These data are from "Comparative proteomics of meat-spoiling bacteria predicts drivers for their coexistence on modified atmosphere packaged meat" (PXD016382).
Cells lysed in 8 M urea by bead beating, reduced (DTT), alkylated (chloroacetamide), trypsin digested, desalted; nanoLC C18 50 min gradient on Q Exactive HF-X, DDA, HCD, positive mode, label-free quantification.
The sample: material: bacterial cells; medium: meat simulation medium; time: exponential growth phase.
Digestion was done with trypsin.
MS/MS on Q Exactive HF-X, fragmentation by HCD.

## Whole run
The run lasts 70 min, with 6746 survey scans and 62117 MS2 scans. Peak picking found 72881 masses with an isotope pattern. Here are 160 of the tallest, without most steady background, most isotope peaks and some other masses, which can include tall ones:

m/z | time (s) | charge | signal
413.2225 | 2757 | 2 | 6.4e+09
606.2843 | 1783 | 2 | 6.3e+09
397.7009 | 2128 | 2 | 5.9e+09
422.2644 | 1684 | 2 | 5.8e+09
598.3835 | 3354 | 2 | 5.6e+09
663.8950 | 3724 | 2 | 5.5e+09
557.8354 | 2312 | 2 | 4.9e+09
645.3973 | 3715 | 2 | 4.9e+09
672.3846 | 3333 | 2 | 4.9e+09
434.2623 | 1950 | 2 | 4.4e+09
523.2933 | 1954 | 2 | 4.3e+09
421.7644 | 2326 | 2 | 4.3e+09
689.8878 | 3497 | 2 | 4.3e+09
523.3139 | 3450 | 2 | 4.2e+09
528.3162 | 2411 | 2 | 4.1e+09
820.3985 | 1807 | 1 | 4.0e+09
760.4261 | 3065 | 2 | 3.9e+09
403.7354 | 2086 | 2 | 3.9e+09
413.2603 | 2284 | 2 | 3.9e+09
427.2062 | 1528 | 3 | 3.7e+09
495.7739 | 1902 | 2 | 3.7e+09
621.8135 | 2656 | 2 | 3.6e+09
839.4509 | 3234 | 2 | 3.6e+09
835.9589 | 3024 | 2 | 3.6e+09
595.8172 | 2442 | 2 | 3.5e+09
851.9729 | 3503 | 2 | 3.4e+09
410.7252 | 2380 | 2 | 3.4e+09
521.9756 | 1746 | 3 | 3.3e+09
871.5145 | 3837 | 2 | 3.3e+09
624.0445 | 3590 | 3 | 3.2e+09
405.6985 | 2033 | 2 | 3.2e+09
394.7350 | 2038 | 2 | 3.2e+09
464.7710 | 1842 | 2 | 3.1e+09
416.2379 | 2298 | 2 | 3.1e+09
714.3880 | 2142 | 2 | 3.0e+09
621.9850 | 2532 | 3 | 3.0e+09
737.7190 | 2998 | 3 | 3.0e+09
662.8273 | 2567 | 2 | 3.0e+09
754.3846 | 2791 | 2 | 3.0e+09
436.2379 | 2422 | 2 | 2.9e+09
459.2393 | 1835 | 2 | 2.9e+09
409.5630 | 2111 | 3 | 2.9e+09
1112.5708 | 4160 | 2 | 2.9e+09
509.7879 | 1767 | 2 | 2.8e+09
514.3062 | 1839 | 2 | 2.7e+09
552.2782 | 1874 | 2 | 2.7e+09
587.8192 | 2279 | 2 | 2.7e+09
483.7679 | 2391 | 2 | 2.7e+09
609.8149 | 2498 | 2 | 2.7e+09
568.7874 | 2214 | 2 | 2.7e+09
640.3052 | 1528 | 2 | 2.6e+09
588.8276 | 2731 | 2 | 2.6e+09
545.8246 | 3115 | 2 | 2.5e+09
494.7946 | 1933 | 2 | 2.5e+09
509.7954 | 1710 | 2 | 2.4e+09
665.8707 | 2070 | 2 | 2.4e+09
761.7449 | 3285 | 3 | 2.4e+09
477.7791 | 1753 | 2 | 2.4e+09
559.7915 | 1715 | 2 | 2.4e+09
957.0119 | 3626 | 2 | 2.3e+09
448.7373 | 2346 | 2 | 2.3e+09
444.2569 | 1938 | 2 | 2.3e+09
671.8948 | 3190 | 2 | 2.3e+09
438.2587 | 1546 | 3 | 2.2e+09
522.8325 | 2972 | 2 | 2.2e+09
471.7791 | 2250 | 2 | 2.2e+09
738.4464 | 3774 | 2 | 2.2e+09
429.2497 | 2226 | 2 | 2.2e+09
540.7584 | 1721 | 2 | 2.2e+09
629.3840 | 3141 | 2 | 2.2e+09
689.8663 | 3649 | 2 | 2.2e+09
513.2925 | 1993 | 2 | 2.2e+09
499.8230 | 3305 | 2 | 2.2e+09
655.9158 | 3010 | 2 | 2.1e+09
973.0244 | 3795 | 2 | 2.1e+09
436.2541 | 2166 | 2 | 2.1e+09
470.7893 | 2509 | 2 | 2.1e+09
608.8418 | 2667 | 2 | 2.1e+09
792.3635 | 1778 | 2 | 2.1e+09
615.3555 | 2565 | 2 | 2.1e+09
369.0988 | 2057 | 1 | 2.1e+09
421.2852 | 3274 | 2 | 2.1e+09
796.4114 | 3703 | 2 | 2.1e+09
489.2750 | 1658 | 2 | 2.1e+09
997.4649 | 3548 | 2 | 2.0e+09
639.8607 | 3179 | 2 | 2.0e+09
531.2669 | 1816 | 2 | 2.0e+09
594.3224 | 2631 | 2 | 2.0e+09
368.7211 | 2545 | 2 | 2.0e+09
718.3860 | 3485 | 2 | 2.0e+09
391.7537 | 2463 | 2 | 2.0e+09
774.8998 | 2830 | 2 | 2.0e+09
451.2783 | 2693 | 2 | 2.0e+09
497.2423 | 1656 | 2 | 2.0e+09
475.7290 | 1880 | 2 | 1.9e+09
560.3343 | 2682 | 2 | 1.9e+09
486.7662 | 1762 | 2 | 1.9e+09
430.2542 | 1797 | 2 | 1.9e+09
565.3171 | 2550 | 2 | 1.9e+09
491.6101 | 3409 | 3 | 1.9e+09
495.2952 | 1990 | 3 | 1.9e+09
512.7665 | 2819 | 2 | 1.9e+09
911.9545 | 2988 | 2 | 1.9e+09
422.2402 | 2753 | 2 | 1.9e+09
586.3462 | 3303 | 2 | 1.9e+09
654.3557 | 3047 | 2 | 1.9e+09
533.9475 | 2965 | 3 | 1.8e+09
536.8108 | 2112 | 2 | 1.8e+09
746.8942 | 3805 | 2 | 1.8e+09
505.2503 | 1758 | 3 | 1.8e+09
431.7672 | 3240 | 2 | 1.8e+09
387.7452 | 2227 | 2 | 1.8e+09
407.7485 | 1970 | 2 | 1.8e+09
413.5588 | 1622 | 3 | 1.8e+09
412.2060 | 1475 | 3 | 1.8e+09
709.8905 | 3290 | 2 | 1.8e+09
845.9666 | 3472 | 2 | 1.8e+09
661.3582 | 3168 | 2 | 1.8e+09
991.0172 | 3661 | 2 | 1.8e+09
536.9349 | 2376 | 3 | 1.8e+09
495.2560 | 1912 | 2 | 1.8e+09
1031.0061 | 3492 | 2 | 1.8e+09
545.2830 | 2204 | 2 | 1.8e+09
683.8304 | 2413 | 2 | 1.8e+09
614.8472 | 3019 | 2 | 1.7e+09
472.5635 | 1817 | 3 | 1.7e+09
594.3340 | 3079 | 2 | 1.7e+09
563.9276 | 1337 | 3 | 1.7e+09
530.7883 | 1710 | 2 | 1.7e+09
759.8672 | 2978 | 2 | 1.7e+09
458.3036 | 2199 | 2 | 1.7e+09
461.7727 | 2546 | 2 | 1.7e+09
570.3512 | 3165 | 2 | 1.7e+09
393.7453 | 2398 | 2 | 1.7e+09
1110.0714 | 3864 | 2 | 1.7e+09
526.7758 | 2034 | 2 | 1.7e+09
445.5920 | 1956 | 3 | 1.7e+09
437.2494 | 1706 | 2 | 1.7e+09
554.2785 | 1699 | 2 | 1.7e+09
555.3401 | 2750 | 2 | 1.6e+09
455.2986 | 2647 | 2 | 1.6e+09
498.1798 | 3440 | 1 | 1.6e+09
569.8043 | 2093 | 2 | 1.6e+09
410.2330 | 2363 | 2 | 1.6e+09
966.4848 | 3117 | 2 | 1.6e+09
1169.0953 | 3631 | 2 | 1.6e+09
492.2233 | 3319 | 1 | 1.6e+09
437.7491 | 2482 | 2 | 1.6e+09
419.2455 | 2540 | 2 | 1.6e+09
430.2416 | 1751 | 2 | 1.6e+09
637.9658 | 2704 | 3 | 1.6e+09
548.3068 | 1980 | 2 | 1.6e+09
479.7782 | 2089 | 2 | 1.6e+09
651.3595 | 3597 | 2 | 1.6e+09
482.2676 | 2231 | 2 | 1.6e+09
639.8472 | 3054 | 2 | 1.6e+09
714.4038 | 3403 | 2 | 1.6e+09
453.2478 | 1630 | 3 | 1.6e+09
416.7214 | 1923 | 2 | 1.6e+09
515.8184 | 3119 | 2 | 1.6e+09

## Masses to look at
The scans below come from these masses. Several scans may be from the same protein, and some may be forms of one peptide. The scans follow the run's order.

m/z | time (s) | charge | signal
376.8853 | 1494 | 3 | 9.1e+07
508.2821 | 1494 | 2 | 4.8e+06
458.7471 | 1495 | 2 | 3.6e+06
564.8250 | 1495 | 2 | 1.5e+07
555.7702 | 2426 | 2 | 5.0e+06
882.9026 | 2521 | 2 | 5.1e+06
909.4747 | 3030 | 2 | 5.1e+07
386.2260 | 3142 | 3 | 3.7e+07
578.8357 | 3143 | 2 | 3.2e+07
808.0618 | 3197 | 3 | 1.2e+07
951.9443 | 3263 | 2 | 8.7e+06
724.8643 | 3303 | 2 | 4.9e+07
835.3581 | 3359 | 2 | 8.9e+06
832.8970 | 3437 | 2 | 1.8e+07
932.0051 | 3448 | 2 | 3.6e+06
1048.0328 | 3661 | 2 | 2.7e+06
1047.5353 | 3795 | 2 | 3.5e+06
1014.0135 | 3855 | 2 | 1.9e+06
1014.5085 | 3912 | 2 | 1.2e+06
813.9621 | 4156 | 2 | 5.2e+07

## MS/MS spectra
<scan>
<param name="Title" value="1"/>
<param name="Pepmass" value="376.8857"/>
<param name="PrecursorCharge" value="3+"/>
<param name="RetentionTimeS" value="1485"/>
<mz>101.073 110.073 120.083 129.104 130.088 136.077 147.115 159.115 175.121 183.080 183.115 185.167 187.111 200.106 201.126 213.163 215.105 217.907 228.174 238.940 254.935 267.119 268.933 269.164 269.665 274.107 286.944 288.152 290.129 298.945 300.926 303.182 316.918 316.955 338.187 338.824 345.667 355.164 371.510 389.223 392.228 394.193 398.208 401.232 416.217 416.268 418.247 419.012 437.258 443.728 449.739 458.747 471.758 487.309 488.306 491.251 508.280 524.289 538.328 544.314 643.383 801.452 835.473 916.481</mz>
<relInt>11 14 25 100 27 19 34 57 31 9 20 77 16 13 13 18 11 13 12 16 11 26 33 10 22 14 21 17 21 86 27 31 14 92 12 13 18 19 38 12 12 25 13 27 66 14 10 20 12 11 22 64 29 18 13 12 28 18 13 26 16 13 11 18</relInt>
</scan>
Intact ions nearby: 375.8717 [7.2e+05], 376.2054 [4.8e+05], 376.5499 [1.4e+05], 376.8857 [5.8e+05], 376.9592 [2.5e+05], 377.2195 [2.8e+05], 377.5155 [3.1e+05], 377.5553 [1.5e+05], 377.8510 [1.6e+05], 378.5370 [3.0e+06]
Interpretation: IVDGTVKPGDK 0.99
Interpreted peaks:
147.115	y1
416.217	y4
544.314	y5
643.383	y6
801.452	y8
401.232	y8++
916.481	y9
458.747	y9++
508.280	y10++
213.163	b2
129.104	y1-H2O
130.088	y1-NH3
398.208	y4-H2O
392.228	y8-H2O++
449.739	y9-H2O++
185.167	a2
274.107	internal DGT

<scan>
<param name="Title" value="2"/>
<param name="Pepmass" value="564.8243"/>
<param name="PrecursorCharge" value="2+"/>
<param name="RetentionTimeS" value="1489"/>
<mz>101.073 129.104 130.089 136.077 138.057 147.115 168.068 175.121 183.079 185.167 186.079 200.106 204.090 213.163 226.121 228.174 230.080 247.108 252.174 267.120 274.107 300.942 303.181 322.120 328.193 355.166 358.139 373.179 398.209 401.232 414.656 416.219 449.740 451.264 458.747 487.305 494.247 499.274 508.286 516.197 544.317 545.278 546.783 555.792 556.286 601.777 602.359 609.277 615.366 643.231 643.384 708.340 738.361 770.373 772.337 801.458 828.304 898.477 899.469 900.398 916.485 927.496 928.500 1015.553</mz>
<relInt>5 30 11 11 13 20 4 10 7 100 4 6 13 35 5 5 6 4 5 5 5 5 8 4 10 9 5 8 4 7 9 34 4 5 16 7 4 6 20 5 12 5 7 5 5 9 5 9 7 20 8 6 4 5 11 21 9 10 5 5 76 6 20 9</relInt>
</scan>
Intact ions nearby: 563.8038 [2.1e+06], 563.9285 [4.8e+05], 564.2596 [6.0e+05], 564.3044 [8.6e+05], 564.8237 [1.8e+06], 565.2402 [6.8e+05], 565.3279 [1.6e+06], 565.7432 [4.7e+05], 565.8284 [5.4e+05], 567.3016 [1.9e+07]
Same neutral mass as scan 1, at another charge and at about the same time. The peaks in common include that scan's y4, y5, y6, y8, y8++, y9, y9++ and y10++.
Interpretation: IVDGTVKPGDK 0.99
Interpreted peaks:
147.115	y1
416.219	y4
544.317	y5
643.384	y6
801.458	y8
401.232	y8++
916.485	y9
458.747	y9++
1015.553	y10
508.286	y10++
213.163	b2
328.193	b3
129.104	y1-H2O
130.089	y1-NH3
398.209	y4-H2O
898.477	y9-H2O
899.469	y9-NH3
449.740	y9-H2O++
499.274	y10-H2O++
185.167	a2
228.174	internal VK
274.107	internal DGT
373.179	internal VDGT

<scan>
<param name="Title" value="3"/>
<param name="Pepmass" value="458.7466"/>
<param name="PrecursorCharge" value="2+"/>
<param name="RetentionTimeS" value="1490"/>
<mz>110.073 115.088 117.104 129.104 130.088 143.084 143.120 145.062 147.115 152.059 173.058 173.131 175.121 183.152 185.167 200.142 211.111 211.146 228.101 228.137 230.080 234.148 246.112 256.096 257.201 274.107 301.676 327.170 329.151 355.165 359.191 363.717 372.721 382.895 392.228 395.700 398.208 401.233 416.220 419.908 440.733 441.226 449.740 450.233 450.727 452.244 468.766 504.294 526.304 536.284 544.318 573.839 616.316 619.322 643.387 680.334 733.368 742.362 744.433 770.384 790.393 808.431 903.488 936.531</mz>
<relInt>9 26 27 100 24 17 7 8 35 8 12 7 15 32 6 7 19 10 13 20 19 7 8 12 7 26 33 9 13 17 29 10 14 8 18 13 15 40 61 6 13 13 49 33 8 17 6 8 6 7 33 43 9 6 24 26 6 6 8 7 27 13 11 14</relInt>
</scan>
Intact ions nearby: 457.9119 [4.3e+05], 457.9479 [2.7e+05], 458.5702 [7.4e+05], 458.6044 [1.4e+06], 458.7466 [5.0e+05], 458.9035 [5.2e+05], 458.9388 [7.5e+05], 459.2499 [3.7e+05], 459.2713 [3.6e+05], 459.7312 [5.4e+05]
Compared with scan 2, the neutral mass is about 212.16 Da lighter. The two peak together, so the shorter may have broken off the longer in the ion source. The peaks in common include that scan's y1, y4, y5, y6 and y8++.
Interpretation: DGTVKPGDK 0.99
Interpreted peaks:
147.115	y1
416.220	y4
544.318	y5
643.387	y6
744.433	y7
372.721	y7++
401.233	y8++
173.058	b2
274.107	b3
770.384	b8
129.104	y1-H2O
130.088	y1-NH3
398.208	y4-H2O
526.304	y5-H2O
363.717	y7-H2O++
392.228	y8-H2O++
256.096	b3-H2O
355.165	b4-H2O
145.062	a2
246.112	a3
449.740	precursor-H2O++
450.233	precursor-NH3++

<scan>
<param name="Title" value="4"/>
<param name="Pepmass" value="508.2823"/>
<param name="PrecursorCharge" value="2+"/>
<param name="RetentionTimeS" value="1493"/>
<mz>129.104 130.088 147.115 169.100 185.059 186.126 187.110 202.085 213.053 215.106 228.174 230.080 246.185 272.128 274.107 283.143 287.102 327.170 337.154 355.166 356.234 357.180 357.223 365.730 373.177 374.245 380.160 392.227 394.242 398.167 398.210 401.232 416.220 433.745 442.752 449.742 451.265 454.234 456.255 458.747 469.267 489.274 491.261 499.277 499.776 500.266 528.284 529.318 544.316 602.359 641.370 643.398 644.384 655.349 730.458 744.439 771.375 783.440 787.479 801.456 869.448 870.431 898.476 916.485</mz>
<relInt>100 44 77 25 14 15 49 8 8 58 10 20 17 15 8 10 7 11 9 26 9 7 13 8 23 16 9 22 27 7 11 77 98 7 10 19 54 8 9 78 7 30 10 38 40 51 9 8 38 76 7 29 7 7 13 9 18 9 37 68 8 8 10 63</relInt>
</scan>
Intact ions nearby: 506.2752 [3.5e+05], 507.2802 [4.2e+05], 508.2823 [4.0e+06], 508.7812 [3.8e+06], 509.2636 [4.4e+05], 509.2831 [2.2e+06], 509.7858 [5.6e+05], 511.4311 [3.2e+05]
Against scan 3, this peptide measures about 99.07 Da heavier. The two peak together, so the shorter may have broken off the longer in the ion source. Shared peaks include scan 3's y1, y4, y5, y7 and y8++. Moved by the same mass: that scan's b2 to 272.128 (b3 here), b3 to 373.177 (b4 here), b8 to 869.448 (b9 here).
Interpretation: VDGTVKPGDK 0.99
Interpreted peaks:
147.115	y1
416.220	y4
544.316	y5
744.439	y7
801.456	y8
401.232	y8++
916.485	y9
458.747	y9++
215.106	b2
272.128	b3
373.177	b4
869.448	b9
129.104	y1-H2O
130.088	y1-NH3
398.210	y4-H2O
783.440	y8-H2O
392.227	y8-H2O++
898.476	y9-H2O
449.742	y9-H2O++
355.166	b4-H2O
454.234	b5-H2O
187.110	a2
499.277	precursor-H2O++
228.174	internal VK
274.107	internal DGT
499.776	precursor-H2O++ iso1

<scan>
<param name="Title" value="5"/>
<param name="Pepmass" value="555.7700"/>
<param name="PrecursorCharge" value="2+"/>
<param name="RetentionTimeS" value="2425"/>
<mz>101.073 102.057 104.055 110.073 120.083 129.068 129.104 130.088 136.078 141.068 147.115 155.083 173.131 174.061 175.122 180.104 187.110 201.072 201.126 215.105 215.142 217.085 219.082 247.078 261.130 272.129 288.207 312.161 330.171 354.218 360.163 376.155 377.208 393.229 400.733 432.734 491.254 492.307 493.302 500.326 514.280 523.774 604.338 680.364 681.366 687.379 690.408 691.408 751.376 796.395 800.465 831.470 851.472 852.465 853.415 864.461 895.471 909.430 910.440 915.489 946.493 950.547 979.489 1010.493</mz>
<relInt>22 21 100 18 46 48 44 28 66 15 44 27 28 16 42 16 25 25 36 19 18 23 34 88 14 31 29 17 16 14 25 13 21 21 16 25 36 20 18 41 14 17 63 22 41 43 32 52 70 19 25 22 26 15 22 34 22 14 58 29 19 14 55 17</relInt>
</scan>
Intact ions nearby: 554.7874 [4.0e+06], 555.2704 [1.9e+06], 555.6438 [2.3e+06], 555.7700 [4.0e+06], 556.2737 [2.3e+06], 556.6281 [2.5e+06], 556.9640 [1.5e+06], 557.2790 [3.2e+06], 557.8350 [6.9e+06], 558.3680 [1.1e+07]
Interpretation: MDIM(+15.99)LNTEK 0.99
Interpreted peaks:
147.115	y1
377.208	y3
491.254	y4
604.338	y5
751.376	y6
864.461	y7
432.734	y7++
979.489	y8
247.078	b2
360.163	b3
129.104	y1-H2O
130.088	y1-NH3
687.379	y6-CH4SO
800.465	y7-CH4SO
400.733	y7-CH4SO++
915.489	y8-CH4SO
219.082	a2
523.774	precursor-CH4SO++
102.057	Imm-E
104.055	Imm-M

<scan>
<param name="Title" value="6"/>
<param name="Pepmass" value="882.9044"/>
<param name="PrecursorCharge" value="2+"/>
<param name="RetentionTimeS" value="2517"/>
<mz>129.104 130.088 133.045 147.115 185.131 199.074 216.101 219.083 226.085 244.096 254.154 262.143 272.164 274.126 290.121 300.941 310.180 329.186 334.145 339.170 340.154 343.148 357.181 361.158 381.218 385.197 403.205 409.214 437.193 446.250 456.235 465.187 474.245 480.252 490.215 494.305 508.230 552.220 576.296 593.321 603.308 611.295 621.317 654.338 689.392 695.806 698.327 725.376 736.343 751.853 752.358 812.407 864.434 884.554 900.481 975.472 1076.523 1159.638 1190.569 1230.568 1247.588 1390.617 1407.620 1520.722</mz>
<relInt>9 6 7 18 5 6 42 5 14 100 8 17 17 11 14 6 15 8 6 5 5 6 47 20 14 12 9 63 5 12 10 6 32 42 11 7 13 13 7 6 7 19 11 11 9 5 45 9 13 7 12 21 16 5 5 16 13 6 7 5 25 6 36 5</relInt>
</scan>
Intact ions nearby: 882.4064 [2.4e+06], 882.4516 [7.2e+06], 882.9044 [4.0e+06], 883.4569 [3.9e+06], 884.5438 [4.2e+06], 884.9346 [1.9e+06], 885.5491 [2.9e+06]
Interpretation: not identified

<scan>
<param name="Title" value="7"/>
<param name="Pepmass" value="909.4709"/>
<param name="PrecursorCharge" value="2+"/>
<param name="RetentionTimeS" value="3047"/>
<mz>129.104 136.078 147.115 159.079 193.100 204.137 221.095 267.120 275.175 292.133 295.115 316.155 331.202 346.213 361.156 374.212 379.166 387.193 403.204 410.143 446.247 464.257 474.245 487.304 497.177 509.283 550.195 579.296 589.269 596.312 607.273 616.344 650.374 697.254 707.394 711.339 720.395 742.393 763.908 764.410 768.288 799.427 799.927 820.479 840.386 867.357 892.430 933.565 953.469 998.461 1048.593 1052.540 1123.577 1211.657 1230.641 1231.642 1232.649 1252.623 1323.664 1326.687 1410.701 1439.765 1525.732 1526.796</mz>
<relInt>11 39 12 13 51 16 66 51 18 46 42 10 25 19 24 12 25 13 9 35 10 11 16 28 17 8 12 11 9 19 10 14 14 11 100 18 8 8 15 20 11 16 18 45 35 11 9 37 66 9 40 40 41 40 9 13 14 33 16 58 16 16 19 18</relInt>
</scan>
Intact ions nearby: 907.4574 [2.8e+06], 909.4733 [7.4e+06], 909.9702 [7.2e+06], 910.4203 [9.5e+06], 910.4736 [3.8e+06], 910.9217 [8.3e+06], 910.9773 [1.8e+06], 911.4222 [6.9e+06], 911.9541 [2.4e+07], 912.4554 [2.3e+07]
Interpretation: GYASLDYDLIGYRPSK 0.99
Interpreted peaks:
147.115	y1
331.202	y3
487.304	y4
650.374	y5
707.394	y6
820.479	y7
933.565	y8
1048.593	y9
1211.657	y10
1326.687	y11
1439.765	y12
720.395	y12++
1526.796	y13
763.908	y13++
799.427	y14++
221.095	b2
292.133	b3
379.166	b4
998.461	b9
129.104	y1-H2O
361.156	b4-H2O
474.245	b5-H2O
589.269	b6-H2O
867.357	b8-H2O
193.100	a2
159.079	internal AS
316.155	internal SLD
387.193	internal ASLD
136.078	Imm-Y
764.410	y13++ iso1
799.927	y14++ iso1
Another precursor seems to contribute: M(+15.99)FDSAEAVIEDSYAAGK/2 at m/z 910.42, with y2 204.137, y3 275.175, b2 295.115, y4 346.213, b3 410.143, b4 497.177, y6 596.312, y7 711.339, y8 840.386, y9 953.469, y10 1052.540, y11 1123.577, y12 1252.623, y13 1323.664, y14 1410.701, y15 1525.732

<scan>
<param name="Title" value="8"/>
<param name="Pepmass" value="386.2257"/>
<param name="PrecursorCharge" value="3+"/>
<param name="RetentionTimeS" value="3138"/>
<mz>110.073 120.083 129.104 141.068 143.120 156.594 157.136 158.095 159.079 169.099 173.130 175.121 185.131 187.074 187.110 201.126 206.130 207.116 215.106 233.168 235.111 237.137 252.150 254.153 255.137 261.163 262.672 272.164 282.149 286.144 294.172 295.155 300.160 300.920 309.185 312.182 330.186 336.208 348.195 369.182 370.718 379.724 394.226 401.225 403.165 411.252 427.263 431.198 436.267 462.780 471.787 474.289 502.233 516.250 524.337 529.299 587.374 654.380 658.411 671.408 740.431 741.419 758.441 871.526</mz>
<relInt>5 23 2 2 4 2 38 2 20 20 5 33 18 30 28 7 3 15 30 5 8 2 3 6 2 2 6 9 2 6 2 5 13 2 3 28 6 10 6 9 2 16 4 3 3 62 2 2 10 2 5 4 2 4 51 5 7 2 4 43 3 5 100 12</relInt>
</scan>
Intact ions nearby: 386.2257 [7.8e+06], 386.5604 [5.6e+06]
Interpretation: VDALSFIVHR 0.99
Interpreted peaks:
175.121	y1
312.182	y2
156.594	y2++
411.252	y3
206.130	y3++
524.337	y4
262.672	y4++
671.408	y5
336.208	y5++
758.441	y6
379.724	y6++
871.526	y7
436.267	y7++
471.787	y8++
529.299	y9++
215.106	b2
286.144	b3
158.095	y1-NH3
294.172	y2-H2O
295.155	y2-NH3
394.226	y3-NH3
654.380	y5-NH3
740.431	y6-H2O
741.419	y6-NH3
370.718	y6-H2O++
427.263	y7-H2O++
462.780	y8-H2O++
187.110	a2
157.136	internal AL-CO
159.079	internal DA-CO
173.130	internal LS-CO
185.131	internal AL
187.074	internal DA
201.126	internal LS
207.116	internal SF-CO
233.168	internal FI-CO
235.111	internal SF
237.137	internal VH
254.153	internal ALS-H2O
261.163	internal FI
272.164	internal ALS
300.160	internal DAL
330.186	internal LSF-H2O
348.195	internal LSF
110.073	Imm-H
120.083	Imm-F

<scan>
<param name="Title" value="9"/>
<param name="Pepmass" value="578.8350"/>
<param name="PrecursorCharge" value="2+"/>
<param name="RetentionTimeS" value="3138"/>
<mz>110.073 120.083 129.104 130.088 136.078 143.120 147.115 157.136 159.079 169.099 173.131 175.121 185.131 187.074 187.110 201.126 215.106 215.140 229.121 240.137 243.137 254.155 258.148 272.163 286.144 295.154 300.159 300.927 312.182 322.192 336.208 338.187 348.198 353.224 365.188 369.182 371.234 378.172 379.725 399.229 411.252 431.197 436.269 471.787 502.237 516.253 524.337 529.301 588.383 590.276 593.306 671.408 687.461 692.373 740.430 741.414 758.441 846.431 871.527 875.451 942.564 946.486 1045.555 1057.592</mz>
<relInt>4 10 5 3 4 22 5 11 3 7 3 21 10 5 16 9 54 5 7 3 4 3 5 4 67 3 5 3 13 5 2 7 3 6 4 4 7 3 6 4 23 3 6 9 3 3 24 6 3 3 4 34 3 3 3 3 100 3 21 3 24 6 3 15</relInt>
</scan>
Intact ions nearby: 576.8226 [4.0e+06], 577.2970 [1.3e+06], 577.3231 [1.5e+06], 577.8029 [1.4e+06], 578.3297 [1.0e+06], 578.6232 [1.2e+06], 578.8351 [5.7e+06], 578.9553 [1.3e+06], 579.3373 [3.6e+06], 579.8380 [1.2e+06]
The same neutral mass as scan 8, at another charge and at about the same time. Shared peaks include scan 8's y5, y5++, y6, y6++, y7, y7++, y8++ and y9++.
Interpretation: VDALSFIVHR 0.99
Interpreted peaks:
175.121	y1
312.182	y2
411.252	y3
524.337	y4
671.408	y5
336.208	y5++
758.441	y6
379.725	y6++
871.527	y7
436.269	y7++
942.564	y8
471.787	y8++
1057.592	y9
529.301	y9++
215.106	b2
286.144	b3
399.229	b4
295.154	y2-NH3
740.430	y6-H2O
741.414	y6-NH3
187.110	a2
258.148	a3
371.234	a4
157.136	internal AL-CO
159.079	internal DA-CO
173.131	internal LS-CO
185.131	internal AL
187.074	internal DA
201.126	internal LS
254.155	internal ALS-H2O
272.163	internal ALS
300.159	internal DAL
348.198	internal LSF
110.073	Imm-H
120.083	Imm-F

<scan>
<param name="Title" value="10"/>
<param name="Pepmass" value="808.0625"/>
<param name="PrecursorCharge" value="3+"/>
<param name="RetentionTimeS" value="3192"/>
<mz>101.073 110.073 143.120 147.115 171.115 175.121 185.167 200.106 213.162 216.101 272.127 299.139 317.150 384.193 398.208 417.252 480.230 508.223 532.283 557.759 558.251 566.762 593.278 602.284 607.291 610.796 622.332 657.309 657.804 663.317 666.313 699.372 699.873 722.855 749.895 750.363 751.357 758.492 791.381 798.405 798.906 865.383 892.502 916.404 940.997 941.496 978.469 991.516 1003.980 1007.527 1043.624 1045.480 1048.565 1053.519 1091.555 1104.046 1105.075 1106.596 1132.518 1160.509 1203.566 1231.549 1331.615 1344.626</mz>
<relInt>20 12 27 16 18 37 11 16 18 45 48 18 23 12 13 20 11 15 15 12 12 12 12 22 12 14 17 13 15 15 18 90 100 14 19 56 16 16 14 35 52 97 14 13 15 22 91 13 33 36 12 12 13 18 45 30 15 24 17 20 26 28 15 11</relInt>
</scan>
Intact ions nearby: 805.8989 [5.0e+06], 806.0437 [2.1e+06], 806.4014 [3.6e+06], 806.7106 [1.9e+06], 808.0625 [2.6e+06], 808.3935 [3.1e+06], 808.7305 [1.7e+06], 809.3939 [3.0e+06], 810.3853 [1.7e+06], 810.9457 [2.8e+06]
Interpretation: TNTVADRDMQAQLLDSMDLER 0.99
Interpreted peaks:
175.121	y1
417.252	y3
532.283	y4
663.317	y5
865.383	y7
978.469	y8
1091.555	y9
1003.980	y17++
1053.519	y18++
1104.046	y19++
216.101	b2
317.150	b3
602.284	b6
1132.518	b10
566.762	b10++
1203.566	b11
1331.615	b12
666.313	b12++
722.855	b13++
299.139	b3-H2O
398.208	b4-H2O
557.759	b10-H2O++
558.251	b10-NH3++
593.278	b11-H2O++
657.309	b12-H2O++
657.804	b12-NH3++
143.120	internal VA-CO
171.115	internal VA
200.106	internal QA
101.073	Imm-Q

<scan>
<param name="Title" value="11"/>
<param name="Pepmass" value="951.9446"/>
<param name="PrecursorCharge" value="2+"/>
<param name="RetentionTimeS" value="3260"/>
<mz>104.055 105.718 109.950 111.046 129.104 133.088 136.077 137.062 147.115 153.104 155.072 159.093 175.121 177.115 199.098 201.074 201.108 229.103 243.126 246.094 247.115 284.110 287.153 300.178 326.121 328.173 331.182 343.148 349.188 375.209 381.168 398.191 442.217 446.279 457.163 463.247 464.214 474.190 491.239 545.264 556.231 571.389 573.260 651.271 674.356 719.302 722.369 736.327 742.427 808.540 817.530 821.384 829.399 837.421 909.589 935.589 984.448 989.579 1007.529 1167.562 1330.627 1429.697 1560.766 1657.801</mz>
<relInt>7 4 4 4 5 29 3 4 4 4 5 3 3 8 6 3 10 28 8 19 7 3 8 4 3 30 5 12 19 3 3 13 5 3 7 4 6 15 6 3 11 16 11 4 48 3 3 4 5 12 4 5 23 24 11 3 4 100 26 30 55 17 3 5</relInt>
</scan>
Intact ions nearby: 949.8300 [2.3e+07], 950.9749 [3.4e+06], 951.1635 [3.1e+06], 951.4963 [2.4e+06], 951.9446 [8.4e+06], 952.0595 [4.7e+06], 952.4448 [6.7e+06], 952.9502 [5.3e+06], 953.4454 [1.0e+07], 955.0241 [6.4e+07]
Interpretation: MNPMVYC(+57.02)GLYPIDSSR 0.98
Interpreted peaks:
175.121	y1
349.188	y3
464.214	y4
674.356	y6
837.421	y7
1007.529	y9
1167.562	y10
1330.627	y11
1429.697	y12
1657.801	y14
829.399	y14++
246.094	b2
343.148	b3
474.190	b4
573.260	b5
736.327	b6
326.121	b3-NH3
457.163	b4-NH3
556.231	b5-NH3
719.302	b6-NH3
545.264	a5
201.108	internal PM-CO
229.103	internal PM
328.173	internal PMV
442.217	internal NPMV
491.239	internal PMVY
651.271	internal PMVYC(+57.02)
104.055	Imm-M
136.077	Imm-Y

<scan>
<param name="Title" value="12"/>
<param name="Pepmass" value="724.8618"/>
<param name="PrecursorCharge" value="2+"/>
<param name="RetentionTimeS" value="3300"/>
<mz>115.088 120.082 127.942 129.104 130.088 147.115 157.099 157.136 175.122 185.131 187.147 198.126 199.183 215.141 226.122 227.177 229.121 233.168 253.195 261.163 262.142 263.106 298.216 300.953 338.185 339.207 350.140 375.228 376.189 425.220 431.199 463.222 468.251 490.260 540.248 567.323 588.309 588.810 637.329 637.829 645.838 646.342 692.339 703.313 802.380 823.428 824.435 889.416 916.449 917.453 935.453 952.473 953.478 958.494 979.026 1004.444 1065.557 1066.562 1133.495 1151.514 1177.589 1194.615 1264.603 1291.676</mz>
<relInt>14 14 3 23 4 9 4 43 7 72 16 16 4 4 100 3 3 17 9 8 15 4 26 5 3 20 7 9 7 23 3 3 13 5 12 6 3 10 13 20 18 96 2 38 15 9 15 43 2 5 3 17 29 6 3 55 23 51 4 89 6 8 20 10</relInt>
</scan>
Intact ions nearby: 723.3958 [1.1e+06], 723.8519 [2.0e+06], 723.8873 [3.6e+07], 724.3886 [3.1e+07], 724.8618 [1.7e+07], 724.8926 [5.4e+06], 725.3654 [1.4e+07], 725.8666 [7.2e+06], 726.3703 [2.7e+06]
Interpretation: ALIFDSVYDSYR 0.90
Interpreted peaks:
175.122	y1
338.185	y2
425.220	y3
540.248	y4
703.313	y5
802.380	y6
889.416	y7
1004.444	y8
1151.514	y9
1264.603	y10
185.131	b2
298.216	b3
1133.495	y9-H2O
157.136	a2
199.183	internal LI-CO
227.177	internal LI
233.168	internal IF-CO
261.163	internal IF
263.106	internal FD
350.140	internal FDS
376.189	internal IFD
463.222	internal IFDS
120.082	Imm-F
Another precursor seems to contribute: GVPQIEVSFDIDK/2 at m/z 723.89, with y1 147.115, b2 157.099, y2 262.142, y3 375.228, y4 490.260, y5 637.329, y7 823.428, y8 952.473, y9 1065.557

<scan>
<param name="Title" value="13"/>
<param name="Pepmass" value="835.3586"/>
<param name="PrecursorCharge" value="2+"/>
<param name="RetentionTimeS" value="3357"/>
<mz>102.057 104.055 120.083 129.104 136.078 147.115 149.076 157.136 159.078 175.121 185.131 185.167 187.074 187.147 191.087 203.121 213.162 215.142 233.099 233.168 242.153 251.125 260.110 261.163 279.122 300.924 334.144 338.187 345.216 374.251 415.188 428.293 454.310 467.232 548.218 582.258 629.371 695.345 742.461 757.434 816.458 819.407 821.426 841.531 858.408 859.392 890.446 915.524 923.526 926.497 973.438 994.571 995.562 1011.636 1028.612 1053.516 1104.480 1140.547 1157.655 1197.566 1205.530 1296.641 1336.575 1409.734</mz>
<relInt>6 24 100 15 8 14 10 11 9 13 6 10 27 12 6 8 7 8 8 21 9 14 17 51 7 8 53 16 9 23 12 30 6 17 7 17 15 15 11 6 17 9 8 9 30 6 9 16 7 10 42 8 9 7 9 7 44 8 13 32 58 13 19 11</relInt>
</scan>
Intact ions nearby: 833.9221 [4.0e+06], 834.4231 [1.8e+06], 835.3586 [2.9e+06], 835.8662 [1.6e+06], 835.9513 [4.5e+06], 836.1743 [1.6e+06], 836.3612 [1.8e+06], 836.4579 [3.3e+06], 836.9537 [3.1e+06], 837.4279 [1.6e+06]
Interpretation: GEFMTMDYLDEYR 0.99
Interpreted peaks:
175.121	y1
338.187	y2
467.232	y3
582.258	y4
695.345	y5
858.408	y6
973.438	y7
1104.480	y8
1205.530	y9
1336.575	y10
187.074	b2
334.144	b3
159.078	a2
233.099	internal MT
251.125	internal FM-CO
279.122	internal FM
102.057	Imm-E
104.055	Imm-M
120.083	Imm-F
136.078	Imm-Y
Another precursor seems to contribute: VGEEVEIVGITEAPTK/2 at m/z 835.96, with y1 147.115, y3 345.216, b4 415.188, y8 816.458, y9 915.524, y10 1028.612, y11 1157.655

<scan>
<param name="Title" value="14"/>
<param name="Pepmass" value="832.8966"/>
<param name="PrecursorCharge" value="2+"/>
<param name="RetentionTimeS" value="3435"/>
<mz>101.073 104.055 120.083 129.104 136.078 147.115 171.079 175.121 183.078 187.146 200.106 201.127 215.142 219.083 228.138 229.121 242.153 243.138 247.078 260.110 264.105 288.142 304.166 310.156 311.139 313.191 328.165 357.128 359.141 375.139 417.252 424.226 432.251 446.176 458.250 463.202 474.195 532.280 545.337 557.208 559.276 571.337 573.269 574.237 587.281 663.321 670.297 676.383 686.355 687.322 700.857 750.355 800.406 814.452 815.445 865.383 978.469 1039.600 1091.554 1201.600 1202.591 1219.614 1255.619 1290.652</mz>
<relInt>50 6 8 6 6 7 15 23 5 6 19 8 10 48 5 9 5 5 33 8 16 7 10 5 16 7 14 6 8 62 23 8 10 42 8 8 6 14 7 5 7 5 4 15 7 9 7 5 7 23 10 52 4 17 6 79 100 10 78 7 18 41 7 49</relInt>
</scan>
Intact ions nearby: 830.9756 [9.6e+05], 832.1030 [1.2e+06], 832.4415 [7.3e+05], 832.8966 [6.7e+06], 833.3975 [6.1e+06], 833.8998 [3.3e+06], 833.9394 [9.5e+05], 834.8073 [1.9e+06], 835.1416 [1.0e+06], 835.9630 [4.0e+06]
Relative to scan 10, this peptide measures about 757.39 Da lighter. The peaks in common include scan 10's y1, y3, y4, y5, y7, y8 and y9. Shifted by that mass: scan 10's b10 to 375.139 (b3 here), b11 to 446.176 (b4 here), b12 to 574.237 (b5 here).
Interpretation: DMQAQLLDSMDLER 0.99
Interpreted peaks:
175.121	y1
304.166	y2
417.252	y3
532.280	y4
663.321	y5
750.355	y6
865.383	y7
978.469	y8
1091.554	y9
1219.614	y10
1290.652	y11
247.078	b2
375.139	b3
446.176	b4
574.237	b5
687.322	b6
800.406	b7
1201.600	y10-H2O
1202.591	y10-NH3
700.857	y12-H2O++
357.128	b3-H2O
557.208	b5-NH3
670.297	b6-NH3
219.083	a2
200.106	internal QA
201.127	internal LD-CO
215.142	internal LE-CO
229.121	internal LD
242.153	internal QL
243.138	internal LE
260.110	internal MQ
313.191	internal AQL
328.165	internal QAQ
101.073	Imm-Q
104.055	Imm-M

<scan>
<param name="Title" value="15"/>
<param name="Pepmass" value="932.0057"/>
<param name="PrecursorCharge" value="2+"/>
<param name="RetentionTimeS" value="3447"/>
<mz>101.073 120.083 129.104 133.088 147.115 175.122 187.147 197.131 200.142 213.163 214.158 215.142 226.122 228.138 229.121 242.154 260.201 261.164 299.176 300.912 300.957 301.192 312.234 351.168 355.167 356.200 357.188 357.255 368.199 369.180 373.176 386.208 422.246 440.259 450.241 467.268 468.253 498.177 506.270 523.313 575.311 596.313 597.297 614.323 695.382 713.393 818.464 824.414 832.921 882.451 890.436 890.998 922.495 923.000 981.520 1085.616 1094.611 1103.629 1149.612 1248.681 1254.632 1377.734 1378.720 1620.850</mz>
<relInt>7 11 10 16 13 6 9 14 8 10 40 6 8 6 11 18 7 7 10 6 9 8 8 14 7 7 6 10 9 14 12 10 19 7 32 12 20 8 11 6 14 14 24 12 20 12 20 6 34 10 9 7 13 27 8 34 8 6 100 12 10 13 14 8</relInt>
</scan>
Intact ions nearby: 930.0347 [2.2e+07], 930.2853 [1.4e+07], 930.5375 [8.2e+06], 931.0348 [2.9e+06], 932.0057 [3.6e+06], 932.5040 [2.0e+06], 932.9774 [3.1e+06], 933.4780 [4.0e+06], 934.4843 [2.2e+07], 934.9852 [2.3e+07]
Interpretation: QIGSVEVPQEAFM(+15.99)AVLK picked at isotope +1 0.98
Interpreted peaks:
147.115	y1
260.201	y2
1149.612	y10
575.311	y10++
1248.681	y11
1377.734	y12
1620.850	y15
242.154	b2
299.176	b3
386.208	b4
614.323	b6
713.393	b7
129.104	y1-H2O
1085.616	y10-CH4SO
368.199	b4-H2O
369.180	b4-NH3
467.268	b5-H2O
468.253	b5-NH3
596.313	b6-H2O
597.297	b6-NH3
695.382	b7-H2O
101.073	a1
214.158	a2
922.495	precursor-H2O++
197.131	internal VP
213.163	internal VL
226.122	internal PQ
229.121	internal VE
355.167	internal PQE
373.176	internal GSVE
120.083	Imm-F
923.000	precursor-H2O++ iso1

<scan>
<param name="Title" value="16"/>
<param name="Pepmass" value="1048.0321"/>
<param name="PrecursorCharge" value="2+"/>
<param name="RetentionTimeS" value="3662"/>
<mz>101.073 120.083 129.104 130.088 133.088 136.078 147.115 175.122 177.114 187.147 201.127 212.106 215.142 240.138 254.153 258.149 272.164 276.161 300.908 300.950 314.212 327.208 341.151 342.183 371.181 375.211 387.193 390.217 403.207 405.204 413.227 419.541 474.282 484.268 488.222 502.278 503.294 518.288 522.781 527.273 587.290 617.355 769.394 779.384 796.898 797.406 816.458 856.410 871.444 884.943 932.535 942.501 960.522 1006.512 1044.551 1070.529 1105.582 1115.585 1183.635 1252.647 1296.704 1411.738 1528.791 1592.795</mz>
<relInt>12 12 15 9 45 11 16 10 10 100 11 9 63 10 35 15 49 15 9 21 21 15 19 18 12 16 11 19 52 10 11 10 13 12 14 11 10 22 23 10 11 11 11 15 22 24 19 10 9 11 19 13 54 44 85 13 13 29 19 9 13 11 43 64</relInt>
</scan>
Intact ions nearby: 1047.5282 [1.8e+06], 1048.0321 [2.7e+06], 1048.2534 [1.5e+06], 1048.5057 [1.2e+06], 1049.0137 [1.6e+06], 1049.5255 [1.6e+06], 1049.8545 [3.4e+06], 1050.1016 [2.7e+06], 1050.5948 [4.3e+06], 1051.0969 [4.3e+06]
Interpretation: ASIMVPNEFVGAVM(+15.99)EISQR picked at isotope +1 0.99
Interpreted peaks:
175.122	y1
390.217	y3
503.294	y4
779.384	y6
1006.512	y9
1105.582	y10
1252.647	y11
1592.795	y14
796.898	y14++
272.164	b3
403.207	b4
502.278	b5
1528.791	y14-CH4SO
254.153	b3-H2O
484.268	b5-H2O
375.211	a4
474.282	a5
327.208	internal VGAV
341.151	internal PNE
488.222	internal PNEF
587.290	internal PNEFV
101.073	Imm-Q
120.083	Imm-F
797.406	y14++ iso1

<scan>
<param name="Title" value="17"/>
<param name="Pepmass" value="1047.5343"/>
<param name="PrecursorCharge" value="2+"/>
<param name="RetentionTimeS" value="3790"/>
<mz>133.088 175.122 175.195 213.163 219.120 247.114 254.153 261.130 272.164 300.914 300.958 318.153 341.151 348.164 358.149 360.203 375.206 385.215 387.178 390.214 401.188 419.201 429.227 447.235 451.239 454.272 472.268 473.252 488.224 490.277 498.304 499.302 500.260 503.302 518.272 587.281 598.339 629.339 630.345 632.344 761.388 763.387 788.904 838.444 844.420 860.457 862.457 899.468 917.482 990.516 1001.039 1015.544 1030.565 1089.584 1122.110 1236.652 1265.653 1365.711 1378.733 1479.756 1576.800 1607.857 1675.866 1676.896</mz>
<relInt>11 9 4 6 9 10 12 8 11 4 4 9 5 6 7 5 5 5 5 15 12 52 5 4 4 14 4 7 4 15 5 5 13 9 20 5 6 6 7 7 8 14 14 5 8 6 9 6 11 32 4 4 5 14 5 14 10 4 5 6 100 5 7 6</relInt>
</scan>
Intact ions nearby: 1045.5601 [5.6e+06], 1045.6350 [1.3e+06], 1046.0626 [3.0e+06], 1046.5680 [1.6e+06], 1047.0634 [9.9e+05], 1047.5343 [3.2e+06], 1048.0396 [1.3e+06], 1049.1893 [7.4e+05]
Interpretation: ASIM(+15.99)VPNEFVGAVMEISQR 0.99
Interpreted peaks:
175.122	y1
390.214	y3
503.302	y4
632.344	y5
763.387	y6
862.457	y7
990.516	y9
1089.584	y10
1236.652	y11
1365.711	y12
1479.756	y13
1576.800	y14
788.904	y14++
1675.866	y15
838.444	y15++
272.164	b3
419.201	b4
518.272	b5
254.153	b3-H2O
401.188	b4-H2O
454.272	b5-CH4SO
500.260	b5-H2O
490.277	a5
219.120	internal M(+15.99)V-CO
247.114	internal M(+15.99)V
261.130	internal IM(+15.99)
341.151	internal PNE
348.164	internal SIM(+15.99)
360.203	internal IM(+15.99)V
375.206	internal FVGA
447.235	internal SIM(+15.99)V
473.252	internal VMEI

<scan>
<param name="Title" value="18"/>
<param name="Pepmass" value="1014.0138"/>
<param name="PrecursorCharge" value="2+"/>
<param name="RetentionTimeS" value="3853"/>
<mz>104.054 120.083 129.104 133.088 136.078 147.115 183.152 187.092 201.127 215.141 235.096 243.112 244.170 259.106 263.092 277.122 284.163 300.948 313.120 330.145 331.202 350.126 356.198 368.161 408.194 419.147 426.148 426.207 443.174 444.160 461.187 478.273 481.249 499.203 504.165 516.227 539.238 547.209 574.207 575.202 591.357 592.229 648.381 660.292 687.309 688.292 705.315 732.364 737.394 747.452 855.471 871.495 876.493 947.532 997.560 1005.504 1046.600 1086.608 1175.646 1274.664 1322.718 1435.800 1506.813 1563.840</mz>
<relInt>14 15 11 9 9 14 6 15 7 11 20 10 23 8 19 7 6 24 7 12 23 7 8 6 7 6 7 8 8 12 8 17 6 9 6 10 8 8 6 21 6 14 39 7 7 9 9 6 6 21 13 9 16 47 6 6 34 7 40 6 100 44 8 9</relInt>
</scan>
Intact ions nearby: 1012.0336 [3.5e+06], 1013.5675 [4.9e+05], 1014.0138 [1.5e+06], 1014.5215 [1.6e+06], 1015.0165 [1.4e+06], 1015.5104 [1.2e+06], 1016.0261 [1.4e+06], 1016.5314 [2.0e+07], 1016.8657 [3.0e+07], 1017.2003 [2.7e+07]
Interpretation: MMSNGAIFEVAEVGIFSPK 0.99
Interpreted peaks:
147.115	y1
244.170	y2
331.202	y3
478.273	y4
591.357	y5
648.381	y6
747.452	y7
876.493	y8
947.532	y9
1046.600	y10
1175.646	y11
1322.718	y12
1435.800	y13
263.092	b2
350.126	b3
592.229	b6
705.315	b7
129.104	y1-H2O
504.165	b5-NH3
575.202	b6-NH3
687.309	b7-H2O
688.292	b7-NH3
235.096	a2
1005.504	precursor-NH3++
243.112	internal NGA
259.106	internal SNG
277.122	internal FE
330.145	internal SNGA
356.198	internal NGAI
104.054	Imm-M
120.083	Imm-F

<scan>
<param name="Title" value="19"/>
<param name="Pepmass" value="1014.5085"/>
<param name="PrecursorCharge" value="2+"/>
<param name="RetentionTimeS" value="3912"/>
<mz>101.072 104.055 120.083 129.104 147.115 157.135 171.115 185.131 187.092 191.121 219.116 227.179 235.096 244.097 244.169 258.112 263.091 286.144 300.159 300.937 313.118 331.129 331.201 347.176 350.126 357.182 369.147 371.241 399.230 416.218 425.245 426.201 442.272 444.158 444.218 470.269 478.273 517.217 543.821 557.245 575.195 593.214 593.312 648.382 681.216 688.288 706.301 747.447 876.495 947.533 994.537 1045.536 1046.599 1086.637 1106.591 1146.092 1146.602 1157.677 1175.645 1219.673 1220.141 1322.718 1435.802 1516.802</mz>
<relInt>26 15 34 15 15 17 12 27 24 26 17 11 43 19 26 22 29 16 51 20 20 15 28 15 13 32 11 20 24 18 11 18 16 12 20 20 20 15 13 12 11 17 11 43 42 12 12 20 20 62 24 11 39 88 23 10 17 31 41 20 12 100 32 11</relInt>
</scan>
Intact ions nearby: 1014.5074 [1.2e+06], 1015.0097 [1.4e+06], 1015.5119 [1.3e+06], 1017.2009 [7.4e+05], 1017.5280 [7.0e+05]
Against scan 18, this peptide measures about 0.99 Da heavier. Recurring here: scan 18's y6, y7, y8, y9, y10, y11, y12 and y13. Moved by the same mass: that scan's b6 to 593.214, b7 to 706.301.
Interpretation: MMSN(+0.98)GAIFEVAEVGIFSPK 0.95
Interpreted peaks:
147.115	y1
244.169	y2
331.201	y3
478.273	y4
648.382	y6
747.447	y7
876.495	y8
947.533	y9
1046.599	y10
1175.645	y11
1322.718	y12
1435.802	y13
263.091	b2
350.126	b3
593.214	b6
706.301	b7
129.104	y1-H2O
688.288	b7-H2O
235.096	a2
157.135	internal AI-CO
171.115	internal VA
185.131	internal AI
244.097	internal N(+0.98)GA
286.144	internal EVG
300.159	internal EVA
331.129	internal SN(+0.98)GA
357.182	internal N(+0.98)GAI
399.230	internal VAEV
104.055	Imm-M
120.083	Imm-F

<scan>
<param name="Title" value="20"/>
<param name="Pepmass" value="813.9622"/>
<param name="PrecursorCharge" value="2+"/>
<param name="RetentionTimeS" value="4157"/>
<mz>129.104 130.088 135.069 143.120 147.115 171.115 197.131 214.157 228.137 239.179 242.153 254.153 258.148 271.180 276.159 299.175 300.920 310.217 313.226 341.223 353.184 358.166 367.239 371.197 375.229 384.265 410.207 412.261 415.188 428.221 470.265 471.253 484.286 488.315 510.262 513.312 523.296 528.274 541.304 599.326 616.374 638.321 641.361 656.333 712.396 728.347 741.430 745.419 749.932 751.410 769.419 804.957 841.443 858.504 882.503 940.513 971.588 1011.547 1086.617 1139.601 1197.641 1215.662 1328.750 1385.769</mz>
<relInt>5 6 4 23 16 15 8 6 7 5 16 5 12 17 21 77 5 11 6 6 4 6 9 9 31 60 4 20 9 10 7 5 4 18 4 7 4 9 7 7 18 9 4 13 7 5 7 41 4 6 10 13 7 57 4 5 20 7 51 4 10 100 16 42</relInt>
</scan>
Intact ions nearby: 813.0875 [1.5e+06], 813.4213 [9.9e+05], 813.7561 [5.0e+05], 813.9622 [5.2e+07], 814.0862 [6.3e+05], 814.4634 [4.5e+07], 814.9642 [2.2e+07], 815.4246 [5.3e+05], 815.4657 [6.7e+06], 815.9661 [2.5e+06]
Interpretation: AGIGIEDILEQIVEK 0.99
Interpreted peaks:
147.115	y1
276.159	y2
375.229	y3
488.315	y4
616.374	y5
745.419	y6
858.504	y7
971.588	y8
1086.617	y9
1215.662	y10
1328.750	y11
1385.769	y12
749.932	y13++
242.153	b3
299.175	b4
412.261	b5
541.304	b6
656.333	b7
769.419	b8
882.503	b9
1011.547	b10
1139.601	b11
129.104	y1-H2O
130.088	y1-NH3
258.148	y2-H2O
1197.641	y10-H2O
599.326	y10-H2O++
523.296	b6-H2O
638.321	b7-H2O
751.410	b8-H2O
214.157	a3
271.180	a4
384.265	a5
513.312	a6
804.957	precursor-H2O++
143.120	internal GI-CO
171.115	internal GI
228.137	internal GIG
341.223	internal QIV
353.184	internal LEQ-H2O
358.166	internal IED
371.197	internal LEQ
415.188	internal GIED
470.265	internal EQIV
471.253	internal IEDI
484.286	internal ILEQ

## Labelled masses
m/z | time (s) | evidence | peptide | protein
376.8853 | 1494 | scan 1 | IVDGTVKPGDK | lepA
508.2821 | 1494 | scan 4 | VDGTVKPGDK | lepA
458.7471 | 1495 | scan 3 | DGTVKPGDK | lepA
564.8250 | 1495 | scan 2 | IVDGTVKPGDK | lepA
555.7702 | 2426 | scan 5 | MDIM(+15.99)LNTEK | lepA
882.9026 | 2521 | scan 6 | unassigned | -
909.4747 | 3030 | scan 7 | GYASLDYDLIGYRPSK | lepA
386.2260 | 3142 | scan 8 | VDALSFIVHR | lepA
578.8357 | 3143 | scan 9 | VDALSFIVHR | lepA
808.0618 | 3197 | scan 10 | TNTVADRDMQAQLLDSMDLER | lepA
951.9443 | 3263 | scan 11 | MNPMVYC(+57.02)GLYPIDSSR | lepA
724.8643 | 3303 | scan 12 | ALIFDSVYDSYR | lepA
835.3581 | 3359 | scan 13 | GEFMTMDYLDEYR | lepA
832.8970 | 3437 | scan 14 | DMQAQLLDSMDLER | lepA
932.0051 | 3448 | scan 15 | QIGSVEVPQEAFM(+15.99)AVLK picked at isotope +1 | lepA
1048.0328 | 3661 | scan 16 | ASIMVPNEFVGAVM(+15.99)EISQR picked at isotope +1 | lepA
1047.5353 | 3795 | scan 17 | ASIM(+15.99)VPNEFVGAVMEISQR | lepA
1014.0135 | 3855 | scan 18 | MMSNGAIFEVAEVGIFSPK | lepA
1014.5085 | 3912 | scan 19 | MMSN(+0.98)GAIFEVAEVGIFSPK | lepA
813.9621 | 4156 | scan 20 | AGIGIEDILEQIVEK | lepA

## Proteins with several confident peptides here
- Scans 1, 2, 3, 4, 5, 7, 8, 9, 10, 11, 12, 13, 14, 15, 16, 17, 18, 19 and 20: 15 peptides of Elongation factor 4 (lepA, A0A2R7ZZX2). These scans cover residues 37-57, 174-188, 202-213, 221-231, 234-252, 300-315, 415-433, 436-448, 474-489, 493-511 and 587-603 of its 611 residues.